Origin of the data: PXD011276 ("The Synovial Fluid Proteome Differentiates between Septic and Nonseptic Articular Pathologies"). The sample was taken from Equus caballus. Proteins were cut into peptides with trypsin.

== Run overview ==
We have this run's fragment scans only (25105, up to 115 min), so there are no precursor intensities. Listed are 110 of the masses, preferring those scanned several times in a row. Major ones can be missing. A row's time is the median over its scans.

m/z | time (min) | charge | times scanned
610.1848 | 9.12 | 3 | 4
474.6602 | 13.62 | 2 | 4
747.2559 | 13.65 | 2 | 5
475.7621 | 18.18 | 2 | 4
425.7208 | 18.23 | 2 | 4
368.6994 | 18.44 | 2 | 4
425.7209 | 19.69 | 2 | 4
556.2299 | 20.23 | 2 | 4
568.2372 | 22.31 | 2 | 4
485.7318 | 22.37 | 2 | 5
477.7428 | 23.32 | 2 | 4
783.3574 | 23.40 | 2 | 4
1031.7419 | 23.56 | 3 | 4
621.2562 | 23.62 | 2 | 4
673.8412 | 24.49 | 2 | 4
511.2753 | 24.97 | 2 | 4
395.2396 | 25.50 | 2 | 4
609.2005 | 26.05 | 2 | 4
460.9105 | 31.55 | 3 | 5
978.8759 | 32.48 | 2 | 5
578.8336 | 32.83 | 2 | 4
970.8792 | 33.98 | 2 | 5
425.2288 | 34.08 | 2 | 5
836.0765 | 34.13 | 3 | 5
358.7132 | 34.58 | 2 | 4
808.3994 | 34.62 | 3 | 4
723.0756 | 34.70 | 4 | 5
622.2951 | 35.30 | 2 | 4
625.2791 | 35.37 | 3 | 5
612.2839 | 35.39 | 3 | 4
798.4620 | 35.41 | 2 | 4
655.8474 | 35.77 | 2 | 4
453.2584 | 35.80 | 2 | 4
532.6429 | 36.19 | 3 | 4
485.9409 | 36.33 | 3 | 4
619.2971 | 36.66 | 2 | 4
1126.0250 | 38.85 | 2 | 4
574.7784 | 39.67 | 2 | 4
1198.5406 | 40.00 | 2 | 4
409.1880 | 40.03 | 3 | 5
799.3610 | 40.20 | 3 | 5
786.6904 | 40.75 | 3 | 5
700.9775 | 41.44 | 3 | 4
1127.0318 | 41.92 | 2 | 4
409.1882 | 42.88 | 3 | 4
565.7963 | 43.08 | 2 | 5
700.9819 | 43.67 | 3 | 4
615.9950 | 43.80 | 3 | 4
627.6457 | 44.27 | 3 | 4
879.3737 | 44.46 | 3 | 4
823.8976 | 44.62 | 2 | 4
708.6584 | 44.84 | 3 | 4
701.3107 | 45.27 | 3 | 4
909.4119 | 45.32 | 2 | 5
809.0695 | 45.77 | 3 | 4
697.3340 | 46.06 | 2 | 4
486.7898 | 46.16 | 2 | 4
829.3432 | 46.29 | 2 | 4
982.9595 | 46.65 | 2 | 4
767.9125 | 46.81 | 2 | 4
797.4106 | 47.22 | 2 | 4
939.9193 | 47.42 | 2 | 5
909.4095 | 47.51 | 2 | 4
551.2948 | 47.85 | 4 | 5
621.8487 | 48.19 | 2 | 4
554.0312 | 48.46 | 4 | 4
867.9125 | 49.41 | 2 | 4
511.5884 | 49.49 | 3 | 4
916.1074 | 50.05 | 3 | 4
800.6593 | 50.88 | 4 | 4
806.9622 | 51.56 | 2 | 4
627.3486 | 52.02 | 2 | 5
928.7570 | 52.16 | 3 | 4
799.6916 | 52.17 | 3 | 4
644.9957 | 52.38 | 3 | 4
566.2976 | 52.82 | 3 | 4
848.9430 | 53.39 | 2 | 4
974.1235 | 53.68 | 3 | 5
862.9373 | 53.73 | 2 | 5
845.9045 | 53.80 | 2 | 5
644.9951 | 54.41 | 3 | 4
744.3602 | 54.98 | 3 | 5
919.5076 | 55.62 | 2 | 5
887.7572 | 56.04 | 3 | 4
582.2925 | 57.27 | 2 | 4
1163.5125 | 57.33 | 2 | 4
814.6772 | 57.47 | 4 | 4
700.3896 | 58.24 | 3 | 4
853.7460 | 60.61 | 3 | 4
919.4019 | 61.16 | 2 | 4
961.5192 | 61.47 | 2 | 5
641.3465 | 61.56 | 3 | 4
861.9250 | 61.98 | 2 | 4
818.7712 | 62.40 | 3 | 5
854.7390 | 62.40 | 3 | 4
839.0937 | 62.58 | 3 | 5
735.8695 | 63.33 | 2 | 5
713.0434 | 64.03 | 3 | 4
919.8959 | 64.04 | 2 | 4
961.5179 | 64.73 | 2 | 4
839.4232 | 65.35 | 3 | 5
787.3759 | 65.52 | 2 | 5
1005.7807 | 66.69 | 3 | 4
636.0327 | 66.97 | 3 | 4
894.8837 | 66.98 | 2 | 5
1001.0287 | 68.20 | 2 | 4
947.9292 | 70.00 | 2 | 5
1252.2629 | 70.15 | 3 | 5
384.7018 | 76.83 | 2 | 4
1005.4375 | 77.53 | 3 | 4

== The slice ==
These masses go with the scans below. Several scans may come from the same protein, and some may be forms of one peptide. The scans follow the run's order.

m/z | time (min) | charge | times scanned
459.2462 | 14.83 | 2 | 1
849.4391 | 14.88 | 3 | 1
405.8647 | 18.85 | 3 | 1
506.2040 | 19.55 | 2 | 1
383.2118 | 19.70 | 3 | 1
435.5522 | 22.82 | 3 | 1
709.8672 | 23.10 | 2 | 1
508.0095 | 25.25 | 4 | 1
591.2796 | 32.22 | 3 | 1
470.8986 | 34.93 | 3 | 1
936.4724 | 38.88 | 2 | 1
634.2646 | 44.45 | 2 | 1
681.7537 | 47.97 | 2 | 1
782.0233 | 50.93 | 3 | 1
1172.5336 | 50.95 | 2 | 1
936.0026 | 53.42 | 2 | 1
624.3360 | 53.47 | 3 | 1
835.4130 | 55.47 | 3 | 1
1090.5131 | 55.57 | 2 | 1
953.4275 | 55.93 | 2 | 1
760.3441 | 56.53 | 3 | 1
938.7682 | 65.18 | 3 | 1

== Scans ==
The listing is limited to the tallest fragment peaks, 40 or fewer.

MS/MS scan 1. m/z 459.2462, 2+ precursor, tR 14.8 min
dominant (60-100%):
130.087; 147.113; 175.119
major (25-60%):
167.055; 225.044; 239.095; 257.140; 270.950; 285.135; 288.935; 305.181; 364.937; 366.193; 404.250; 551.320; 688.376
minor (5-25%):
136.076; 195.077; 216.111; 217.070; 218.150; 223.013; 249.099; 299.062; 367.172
Annotated peaks: {"130.087": "y1-NH3", "147.113": "y1", "218.150": "y2", "305.181": "y3", "367.172": "b3", "404.250": "y4", "551.320": "y5", "688.376": "y6"}
Suggested sequence: TQHFVSAK (confidence 0.99)

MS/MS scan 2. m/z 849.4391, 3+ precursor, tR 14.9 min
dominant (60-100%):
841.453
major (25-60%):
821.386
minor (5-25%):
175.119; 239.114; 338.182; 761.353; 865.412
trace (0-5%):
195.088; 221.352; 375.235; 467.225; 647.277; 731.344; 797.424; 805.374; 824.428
Annotated peaks: {"175.119": "y1", "841.453": "y15 2+", "865.412": "b8"}
Suggested sequence: MASFVTEVLAHSGRLEKEDLGTR (confidence 0.60)

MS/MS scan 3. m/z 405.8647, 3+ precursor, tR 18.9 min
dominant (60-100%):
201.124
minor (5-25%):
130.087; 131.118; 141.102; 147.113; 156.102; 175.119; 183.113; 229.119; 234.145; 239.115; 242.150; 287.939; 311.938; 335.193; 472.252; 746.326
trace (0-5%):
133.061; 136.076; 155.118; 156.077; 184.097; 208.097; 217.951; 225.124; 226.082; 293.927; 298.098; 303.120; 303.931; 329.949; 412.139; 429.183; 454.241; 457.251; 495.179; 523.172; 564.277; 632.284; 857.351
Annotated peaks: {"130.087": "y1-NH3", "147.113": "y1", "201.124": "a2", "229.119": "b2", "234.145": "y2", "239.115": "internal-HT", "242.150": "internal-LQ", "298.098": "internal-C[Carbamidomethyl]H", "335.193": "y3", "412.139": "internal-NC[Carbamidomethyl]H", "429.183": "y7-NH3 2+", "454.241": "y4-H2O", "472.252": "y4", "632.284": "y5", "746.326": "y6", "857.351": "y7-NH3"}
Suggested sequence: DILQNC[Carbamidomethyl]HTSK (confidence 0.99)

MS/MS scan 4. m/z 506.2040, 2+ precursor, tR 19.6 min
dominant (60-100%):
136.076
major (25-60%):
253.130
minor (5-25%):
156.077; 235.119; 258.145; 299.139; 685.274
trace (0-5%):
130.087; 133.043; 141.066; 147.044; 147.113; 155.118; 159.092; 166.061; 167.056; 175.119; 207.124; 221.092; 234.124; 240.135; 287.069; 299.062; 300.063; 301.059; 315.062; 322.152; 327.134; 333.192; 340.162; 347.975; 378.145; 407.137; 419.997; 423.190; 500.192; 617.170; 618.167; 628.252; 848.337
Annotated peaks: {"133.043": "immonium C(cam)", "136.076": "immonium Y", "156.077": "y1", "221.092": "internal-YG", "235.119": "y2-H2O", "253.130": "y2", "299.139": "a2", "322.152": "y3-H2O", "327.134": "b2", "340.162": "y3", "500.192": "y4", "628.252": "y6", "685.274": "y7", "848.337": "y8"}
Suggested sequence: YYGGAC[Carbamidomethyl]SPH (confidence 0.99)

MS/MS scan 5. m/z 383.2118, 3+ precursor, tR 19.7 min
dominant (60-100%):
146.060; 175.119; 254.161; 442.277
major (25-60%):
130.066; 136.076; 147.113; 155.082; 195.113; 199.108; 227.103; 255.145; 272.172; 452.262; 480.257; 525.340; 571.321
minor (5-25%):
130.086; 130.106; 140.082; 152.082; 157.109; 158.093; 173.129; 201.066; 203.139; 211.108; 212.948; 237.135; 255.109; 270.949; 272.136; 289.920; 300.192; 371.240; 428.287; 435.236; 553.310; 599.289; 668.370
Annotated peaks: {"157.109": "y1-H2O", "158.093": "y1-NH3", "175.119": "y1", "195.113": "internal-PP", "199.108": "internal-PE-CO", "227.103": "internal-PE", "237.135": "b2-NH3", "254.161": "b2", "255.145": "y2-NH3", "272.172": "y2", "371.240": "y3", "442.277": "y4", "452.262": "a4", "480.257": "b4", "553.310": "y5-H2O", "571.321": "y5", "668.370": "y6"}
Suggested sequence: RPPEPEAVPR (confidence 0.99)

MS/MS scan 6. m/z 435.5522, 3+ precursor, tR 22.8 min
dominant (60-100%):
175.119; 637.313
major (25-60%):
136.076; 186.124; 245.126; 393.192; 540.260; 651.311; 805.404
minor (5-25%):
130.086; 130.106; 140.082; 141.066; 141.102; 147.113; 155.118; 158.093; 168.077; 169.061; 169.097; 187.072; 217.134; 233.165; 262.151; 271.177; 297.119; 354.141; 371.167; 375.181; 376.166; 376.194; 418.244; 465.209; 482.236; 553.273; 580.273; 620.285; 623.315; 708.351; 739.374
Annotated peaks: {"141.102": "internal-PA-CO", "158.093": "a2", "168.077": "b2-H2O", "169.061": "b2-NH3", "169.097": "internal-PA", "175.119": "y1", "186.124": "internal-GK", "187.072": "internal-GE", "245.126": "y2-NH3", "262.151": "y2", "297.119": "b3-H2O", "354.141": "b4-H2O", "375.181": "y3-H2O", "376.166": "y3-NH3", "393.192": "y3", "482.236": "b5-H2O", "540.260": "y4", "580.273": "b6-NH3", "620.285": "y5-NH3", "637.313": "y5", "651.311": "b7-NH3", "708.351": "y6", "805.404": "y7"}
Suggested sequence: QGEGKPAPFMSR (confidence 0.99)

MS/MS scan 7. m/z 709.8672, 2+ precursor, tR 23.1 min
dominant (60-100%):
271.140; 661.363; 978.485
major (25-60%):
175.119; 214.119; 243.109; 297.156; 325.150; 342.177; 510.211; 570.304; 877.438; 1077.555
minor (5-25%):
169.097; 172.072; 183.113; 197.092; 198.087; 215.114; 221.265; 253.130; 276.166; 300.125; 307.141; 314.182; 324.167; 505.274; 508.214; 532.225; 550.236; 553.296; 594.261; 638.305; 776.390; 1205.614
Annotated peaks: {"172.072": "internal-NG", "175.119": "y1", "197.092": "b2-NH3", "214.119": "b2", "243.109": "internal-NGA", "253.130": "b3-H2O", "271.140": "b3", "276.166": "y2", "314.182": "a4", "324.167": "b4-H2O", "325.150": "b4-NH3", "342.177": "b4", "505.274": "y4", "661.363": "y6", "776.390": "y7", "877.438": "y8", "978.485": "y9", "1077.555": "y10", "1205.614": "y12"}
Suggested sequence: VNGAVTTDGVQTTR (confidence 0.75)

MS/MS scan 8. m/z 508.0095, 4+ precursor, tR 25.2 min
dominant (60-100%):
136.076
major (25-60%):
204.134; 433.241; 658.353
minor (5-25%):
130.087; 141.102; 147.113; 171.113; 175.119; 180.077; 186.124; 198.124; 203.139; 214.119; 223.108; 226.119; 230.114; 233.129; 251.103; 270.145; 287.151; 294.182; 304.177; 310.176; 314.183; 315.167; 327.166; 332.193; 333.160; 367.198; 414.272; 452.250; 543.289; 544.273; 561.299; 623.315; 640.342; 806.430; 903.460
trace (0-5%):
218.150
Annotated peaks: {"130.087": "y1-NH3", "136.076": "immonium Y", "147.113": "y1", "186.124": "y2-H2O", "198.124": "internal-PQ-CO", "204.134": "y2", "214.119": "internal-NV", "223.108": "internal-SY-CO", "226.119": "internal-PQ", "230.114": "internal-QT", "251.103": "internal-SY", "287.151": "b2-NH3", "304.177": "b2", "314.183": "y3-H2O", "315.167": "y3-NH3", "327.166": "internal-PQT", "332.193": "y3", "433.241": "y4", "543.289": "y5-H2O", "544.273": "y5-NH3", "561.299": "y5", "640.342": "y6-H2O", "658.353": "y6", "806.430": "b6"}
Suggested sequence: FRKPYNVESYSPQTQGK (confidence 0.99)

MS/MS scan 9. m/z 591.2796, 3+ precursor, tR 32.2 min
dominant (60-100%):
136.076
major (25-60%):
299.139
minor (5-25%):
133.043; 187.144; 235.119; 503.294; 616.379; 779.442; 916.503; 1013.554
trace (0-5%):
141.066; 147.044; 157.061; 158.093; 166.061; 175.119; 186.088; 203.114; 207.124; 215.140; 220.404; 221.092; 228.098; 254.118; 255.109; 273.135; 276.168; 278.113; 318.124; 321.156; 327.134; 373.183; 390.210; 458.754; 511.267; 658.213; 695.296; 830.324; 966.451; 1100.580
Compared with scan 4, this peptide measures about 760.42 Da heavier. The peaks in common include scan 4's b2. Shifted by that mass: scan 4's y1 to 916.503 (y7 here), y2 to 1013.554 (y8 here), y3 to 1100.580 (y9 here).
Annotated peaks: {"133.043": "immonium C(cam)", "136.076": "immonium Y", "158.093": "y1-NH3", "175.119": "y1", "186.088": "internal-GGA", "207.124": "internal-PH-CO", "221.092": "internal-YG", "235.119": "internal-PH", "276.168": "y2", "278.113": "internal-YGG", "299.139": "a2", "327.134": "b2", "373.183": "y3-NH3", "390.210": "y3", "458.754": "y7 2+", "503.294": "y4", "511.267": "internal-PHYI", "616.379": "y5", "779.442": "y6", "916.503": "y7", "1013.554": "y8", "1100.580": "y9"}
Suggested sequence: YYGGAC[Carbamidomethyl]SPHYILNTR (confidence 0.99)

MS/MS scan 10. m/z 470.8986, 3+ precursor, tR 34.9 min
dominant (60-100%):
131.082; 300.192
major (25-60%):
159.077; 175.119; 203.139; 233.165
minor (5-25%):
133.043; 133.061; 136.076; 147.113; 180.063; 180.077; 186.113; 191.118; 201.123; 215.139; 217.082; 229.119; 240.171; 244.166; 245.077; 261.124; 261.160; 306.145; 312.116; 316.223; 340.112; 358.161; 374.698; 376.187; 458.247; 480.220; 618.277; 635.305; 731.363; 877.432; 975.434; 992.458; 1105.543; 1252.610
Annotated peaks: {"131.082": "a2", "133.043": "immonium C(cam)", "159.077": "b2", "175.119": "y1", "201.123": "internal-ID-CO", "217.082": "internal-DE-CO", "229.119": "internal-ID", "233.165": "internal-FI-CO", "245.077": "internal-DE", "261.160": "internal-FI", "306.145": "b3", "358.161": "internal-IDE", "374.698": "y6 2+", "376.187": "internal-FID", "458.247": "y4-NH3", "618.277": "y5-NH3", "635.305": "y5", "731.363": "y6-NH3", "877.432": "y7", "975.434": "b9-H2O", "992.458": "y8", "1105.543": "y9", "1252.610": "y10"}
Suggested sequence: SAFIDELC[Carbamidomethyl]GSRR (confidence 0.99)

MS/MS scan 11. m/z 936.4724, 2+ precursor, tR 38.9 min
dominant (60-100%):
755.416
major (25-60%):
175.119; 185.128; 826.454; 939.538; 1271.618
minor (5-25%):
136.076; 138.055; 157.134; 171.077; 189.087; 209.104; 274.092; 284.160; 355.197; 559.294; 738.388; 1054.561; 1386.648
Annotated peaks: {"157.134": "a2", "171.077": "internal-TS-H2O", "175.119": "y1", "185.128": "b2", "189.087": "internal-TS", "355.197": "b4-H2O", "559.294": "y4", "738.388": "y6-NH3", "755.416": "y6", "826.454": "y7", "939.538": "y8", "1054.561": "y9", "1271.618": "y11", "1386.648": "y12"}
Suggested sequence: LATSLDGC[Carbamidomethyl]DIAPVQQQR (confidence 0.99)

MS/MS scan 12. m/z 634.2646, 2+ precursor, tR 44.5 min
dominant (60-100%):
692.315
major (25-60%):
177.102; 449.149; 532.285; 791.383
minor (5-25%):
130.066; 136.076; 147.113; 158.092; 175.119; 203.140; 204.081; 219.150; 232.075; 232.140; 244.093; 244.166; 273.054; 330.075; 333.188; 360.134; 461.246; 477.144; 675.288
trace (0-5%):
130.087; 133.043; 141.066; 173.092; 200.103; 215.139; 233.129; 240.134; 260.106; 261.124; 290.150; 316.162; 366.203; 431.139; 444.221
Annotated peaks: {"133.043": "immonium C(cam)", "158.092": "y1-NH3", "175.119": "y1", "200.103": "internal-AQ", "204.081": "internal-C[Carbamidomethyl]A-CO", "232.075": "internal-C[Carbamidomethyl]A", "232.140": "y2", "260.106": "internal-VC[Carbamidomethyl]", "273.054": "b2", "316.162": "y3-NH3", "330.075": "b3", "333.188": "y3", "360.134": "internal-C[Carbamidomethyl]AQ", "444.221": "y4-NH3", "449.149": "a4", "461.246": "y4", "477.144": "b4", "532.285": "y5", "675.288": "y6-NH3", "692.315": "y6", "791.383": "y7"}
Suggested sequence: C[Pyro-carbamidomethyl]EGFVC[Carbamidomethyl]AQTGR (confidence 0.75)

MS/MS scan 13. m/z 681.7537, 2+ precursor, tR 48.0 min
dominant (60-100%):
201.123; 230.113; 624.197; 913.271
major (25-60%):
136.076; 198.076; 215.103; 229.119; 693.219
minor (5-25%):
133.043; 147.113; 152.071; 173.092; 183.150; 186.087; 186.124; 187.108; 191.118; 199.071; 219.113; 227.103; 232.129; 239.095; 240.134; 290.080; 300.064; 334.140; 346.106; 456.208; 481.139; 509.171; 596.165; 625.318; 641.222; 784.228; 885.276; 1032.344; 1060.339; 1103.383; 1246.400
Annotated peaks: {"133.043": "immonium C(cam)", "136.076": "immonium Y", "215.103": "y2-NH3", "232.129": "y2", "346.106": "b3", "509.171": "b4", "624.197": "b5", "784.228": "b6", "885.276": "a7", "913.271": "b7", "1032.344": "a8", "1060.339": "b8"}
Suggested sequence: M[Oxidation]TD[Dehydrated]YDC[Carbamidomethyl]EFANV (confidence 0.55) / M[Oxidation]T[Dehydrated]DYDC[Carbamidomethyl]EFANV (confidence 0.20) / M[Oxidation]TDYD[Dehydrated]C[Carbamidomethyl]EFANV (confidence 0.15)

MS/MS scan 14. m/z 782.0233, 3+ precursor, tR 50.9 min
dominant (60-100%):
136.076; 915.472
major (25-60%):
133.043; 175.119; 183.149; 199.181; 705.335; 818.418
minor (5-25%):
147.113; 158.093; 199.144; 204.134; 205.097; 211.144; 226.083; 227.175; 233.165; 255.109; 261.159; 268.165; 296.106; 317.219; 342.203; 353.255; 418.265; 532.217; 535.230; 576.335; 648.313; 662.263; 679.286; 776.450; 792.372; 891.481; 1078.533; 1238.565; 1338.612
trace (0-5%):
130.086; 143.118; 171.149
Annotated peaks: {"133.043": "immonium C(cam)", "136.076": "immonium Y", "158.093": "y1-NH3", "175.119": "y1", "183.149": "internal-PL-CO", "211.144": "internal-PL", "233.165": "a2", "261.159": "b2", "268.165": "internal-PLG", "535.230": "y4", "648.313": "y5", "662.263": "b6-NH3", "679.286": "b6", "705.335": "y6", "792.372": "b7", "818.418": "y7", "915.472": "y8", "1078.533": "y9", "1238.565": "y10"}
Suggested sequence: IFSGC[Carbamidomethyl]NIENAC[Carbamidomethyl]YPLGIC[Carbamidomethyl]AER (confidence 0.99)

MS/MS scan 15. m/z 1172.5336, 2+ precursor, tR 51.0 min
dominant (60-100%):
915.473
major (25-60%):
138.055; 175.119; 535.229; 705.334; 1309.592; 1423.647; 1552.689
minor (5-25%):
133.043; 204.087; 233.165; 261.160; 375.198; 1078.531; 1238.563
The same neutral mass as scan 14, in a different charge state and at about the same time. Recurring here: that scan's b2, y1, y4, y6, y8, y9 and y10.
Annotated peaks: {"133.043": "immonium C(cam)", "175.119": "y1", "233.165": "a2", "261.160": "b2", "375.198": "y3", "535.229": "y4", "705.334": "y6", "915.473": "y8", "1078.531": "y9", "1238.563": "y10", "1309.592": "y11", "1423.647": "y12", "1552.689": "y13"}
Suggested sequence: IFSGC[Carbamidomethyl]NIENAC[Carbamidomethyl]YPLGIC[Carbamidomethyl]AER (confidence 0.99)

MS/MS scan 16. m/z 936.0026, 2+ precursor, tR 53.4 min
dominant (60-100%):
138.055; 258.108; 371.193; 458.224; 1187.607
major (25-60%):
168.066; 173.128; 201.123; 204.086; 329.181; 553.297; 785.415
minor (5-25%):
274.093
Annotated peaks: {"173.128": "a2", "201.123": "b2", "258.108": "internal-QE", "329.181": "b3", "371.193": "internal-QEL", "458.224": "b4", "553.297": "b5-H2O", "785.415": "y7", "1187.607": "y11"}
Suggested sequence: TVQELLPASFGPQDLQK (confidence 0.90)

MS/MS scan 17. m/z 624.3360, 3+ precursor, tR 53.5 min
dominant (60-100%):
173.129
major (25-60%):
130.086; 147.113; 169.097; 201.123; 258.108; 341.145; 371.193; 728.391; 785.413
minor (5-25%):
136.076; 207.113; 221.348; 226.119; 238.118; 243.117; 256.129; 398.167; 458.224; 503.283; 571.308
The same neutral mass as scan 16, in a different charge state and at about the same time. Recurring here: that scan's b2, b4 and y7.
Annotated peaks: {"130.086": "y1-NH3", "147.113": "y1", "169.097": "internal-PA", "173.129": "a2", "201.123": "b2", "226.119": "internal-PQ", "238.118": "internal-PAS-H2O", "256.129": "internal-PAS", "258.108": "internal-QE", "341.145": "internal-PQD", "371.193": "internal-QEL", "398.167": "internal-GPQD", "458.224": "b4", "503.283": "y4", "571.308": "b5", "728.391": "y6", "785.413": "y7"}
Suggested sequence: TVQELLPASFGPQDLQK (confidence 0.90)

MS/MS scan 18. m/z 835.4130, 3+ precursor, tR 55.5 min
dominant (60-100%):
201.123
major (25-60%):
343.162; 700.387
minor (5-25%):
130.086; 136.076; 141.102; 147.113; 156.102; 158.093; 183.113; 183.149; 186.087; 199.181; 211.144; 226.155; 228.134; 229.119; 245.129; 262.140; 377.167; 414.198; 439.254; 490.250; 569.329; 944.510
Annotated peaks: {"130.086": "y1-NH3", "136.076": "immonium Y", "147.113": "y1", "158.093": "internal-NA-CO", "183.149": "internal-LP-CO", "186.087": "internal-NA", "201.123": "a2", "211.144": "internal-LP", "226.155": "internal-PK", "228.134": "internal-IN", "229.119": "b2", "245.129": "internal-PF", "262.140": "y2", "343.162": "b3", "377.167": "y3", "414.198": "b4", "439.254": "internal-PIID", "490.250": "y4", "569.329": "internal-PKETL", "700.387": "y6", "944.510": "y8"}
Suggested sequence: DINAYNGDEPKETLPFPIIDDK (confidence 0.90)

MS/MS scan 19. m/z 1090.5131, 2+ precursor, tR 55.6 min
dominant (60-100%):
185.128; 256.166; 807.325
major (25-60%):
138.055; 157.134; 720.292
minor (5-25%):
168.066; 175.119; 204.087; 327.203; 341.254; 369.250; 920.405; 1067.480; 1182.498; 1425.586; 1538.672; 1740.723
Annotated peaks: {"157.134": "a2", "175.119": "y1", "185.128": "b2", "256.166": "b3", "341.254": "a4", "369.250": "b4", "720.292": "y6", "807.325": "y7", "920.405": "y8", "1067.480": "y9", "1182.498": "y10", "1425.586": "y12", "1538.672": "y13", "1740.723": "y15"}
Suggested sequence: AIAIASDLQDDFISPC[Carbamidomethyl]GAC[Carbamidomethyl]R (confidence 0.99)

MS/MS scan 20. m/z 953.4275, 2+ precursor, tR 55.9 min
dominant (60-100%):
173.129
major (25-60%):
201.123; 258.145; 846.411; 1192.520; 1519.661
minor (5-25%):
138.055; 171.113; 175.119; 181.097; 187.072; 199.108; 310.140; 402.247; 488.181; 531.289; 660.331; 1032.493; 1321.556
Annotated peaks: {"171.113": "internal-LG", "173.129": "a2", "175.119": "y1", "181.097": "internal-PT-H2O", "187.072": "internal-GE", "199.108": "internal-PT", "201.123": "b2", "258.145": "b3", "402.247": "y3", "488.181": "internal-PTEC[Carbamidomethyl]", "531.289": "y4", "660.331": "y5", "846.411": "y6", "1032.493": "y7", "1192.520": "y8", "1321.556": "y9", "1519.661": "y11"}
Suggested sequence: SLGEPTEC[Carbamidomethyl]WWEEINR (confidence 0.99)

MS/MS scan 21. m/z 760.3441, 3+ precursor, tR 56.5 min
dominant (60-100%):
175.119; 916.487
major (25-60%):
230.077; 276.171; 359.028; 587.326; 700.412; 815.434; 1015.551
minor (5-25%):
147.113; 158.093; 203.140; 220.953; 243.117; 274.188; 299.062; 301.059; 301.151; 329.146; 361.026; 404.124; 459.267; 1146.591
Annotated peaks: {"158.093": "y1-NH3", "175.119": "y1", "230.077": "b3", "274.188": "y2", "301.151": "a4", "329.146": "b4", "404.124": "internal-C[Carbamidomethyl]QD", "459.267": "y4", "587.326": "y5", "700.412": "y6", "815.434": "y7", "916.487": "y8", "1015.551": "y9", "1146.591": "y10"}
Suggested sequence: GGDVC[Carbamidomethyl]QDC[Carbamidomethyl]IQMVTDIQNAVR (confidence 0.99)

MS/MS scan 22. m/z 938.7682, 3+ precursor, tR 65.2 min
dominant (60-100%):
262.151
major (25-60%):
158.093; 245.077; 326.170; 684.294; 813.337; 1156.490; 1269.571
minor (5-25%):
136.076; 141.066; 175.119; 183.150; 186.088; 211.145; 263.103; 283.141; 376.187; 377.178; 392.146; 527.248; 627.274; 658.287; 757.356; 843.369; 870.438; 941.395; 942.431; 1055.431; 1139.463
Annotated peaks: {"136.076": "immonium Y", "158.093": "a2", "175.119": "y1", "183.150": "internal-PL-CO", "186.088": "b2", "211.145": "internal-PL", "245.077": "internal-DE", "262.151": "y2", "263.103": "internal-FD", "283.141": "b3", "326.170": "internal-PLD", "376.187": "internal-IFD", "377.178": "y3", "392.146": "internal-FDE", "527.248": "internal-PLDSN", "627.274": "y5", "658.287": "internal-PLDSNM", "684.294": "y6", "813.337": "y7", "843.369": "b8", "941.395": "y8", "942.431": "b9", "1055.431": "y9", "1139.463": "y10-NH3", "1156.490": "y10", "1269.571": "y11"}
Suggested sequence: NAPLDSNMVIFDEVITNQEGSYDSR (confidence 0.99)

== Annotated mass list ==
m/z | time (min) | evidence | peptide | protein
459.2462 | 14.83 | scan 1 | TQHFVSAK | FUCA1
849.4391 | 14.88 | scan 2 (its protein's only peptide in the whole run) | MASFVTEVLAHSGRLEKEDLGTR (uncertain) | ZW10, if the peptide is right (rests on one peptide)
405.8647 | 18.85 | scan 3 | DILQNC[Carbamidomethyl]HTSK | MINPP1
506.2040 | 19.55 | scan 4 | YYGGAC[Carbamidomethyl]SPH | C8B
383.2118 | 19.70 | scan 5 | RPPEPEAVPR | FBLN2
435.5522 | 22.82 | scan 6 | QGEGKPAPFMSR | ECM1
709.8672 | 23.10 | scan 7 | VNGAVTTDGVQTTR (uncertain) | -
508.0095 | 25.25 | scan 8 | FRKPYNVESYSPQTQGK | C8B
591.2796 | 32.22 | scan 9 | YYGGAC[Carbamidomethyl]SPHYILNTR | C8B
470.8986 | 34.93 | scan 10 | SAFIDELC[Carbamidomethyl]GSRR | ECM1
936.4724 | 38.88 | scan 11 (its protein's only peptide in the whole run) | LATSLDGC[Carbamidomethyl]DIAPVQQQR | PLIN3 (rests on one peptide)
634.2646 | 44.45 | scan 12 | C[Pyro-carbamidomethyl]EGFVC[Carbamidomethyl]AQTGR (uncertain) | C8B, if the peptide is right
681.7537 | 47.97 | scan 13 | M[Oxidation]TD[Dehydrated]YDC[Carbamidomethyl]EFANV (site uncertain) | DPT
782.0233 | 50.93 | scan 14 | IFSGC[Carbamidomethyl]NIENAC[Carbamidomethyl]YPLGIC[Carbamidomethyl]AER | Cytidine deaminase (A0A9L0TJZ7)
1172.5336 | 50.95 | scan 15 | IFSGC[Carbamidomethyl]NIENAC[Carbamidomethyl]YPLGIC[Carbamidomethyl]AER | Cytidine deaminase (A0A9L0TJZ7)
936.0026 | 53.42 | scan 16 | TVQELLPASFGPQDLQK | Cytidine deaminase (A0A9L0TJZ7)
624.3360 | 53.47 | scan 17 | TVQELLPASFGPQDLQK | Cytidine deaminase (A0A9L0TJZ7)
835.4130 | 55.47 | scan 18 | DINAYNGDEPKETLPFPIIDDK | PRDX6
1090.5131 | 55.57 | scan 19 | AIAIASDLQDDFISPC[Carbamidomethyl]GAC[Carbamidomethyl]R | Cytidine deaminase (A0A9L0TJZ7)
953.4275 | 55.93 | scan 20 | SLGEPTEC[Carbamidomethyl]WWEEINR | DPT
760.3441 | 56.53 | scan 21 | GGDVC[Carbamidomethyl]QDC[Carbamidomethyl]IQMVTDIQNAVR | PSAP
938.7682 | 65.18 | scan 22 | NAPLDSNMVIFDEVITNQEGSYDSR | C1QA

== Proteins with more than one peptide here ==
- Scans 4, 8 and 9: 3 peptides of Complement component C8 beta chain (C8B, A0A3Q2LBD1). These scans cover residues 195-226 of its 590 residues. Scan 12 may belong here too.
- Scans 6 and 10: 2 peptides of Extracellular matrix protein 1 (ECM1, F6QYS3). These scans cover residues 148-159 and 488-499 of its 562 residues.
- Scans 13 and 20: 2 peptides of Dermatopontin (DPT, A0A9L0S8Y9). These scans cover residues 92-106 and 200-210 of its 210 residues.
- Scans 14, 15, 16, 17 and 19: 3 peptides of Cytidine deaminase (A0A9L0TJZ7). These scans cover residues 49-68, 84-103 and 128-144 of its 146 residues.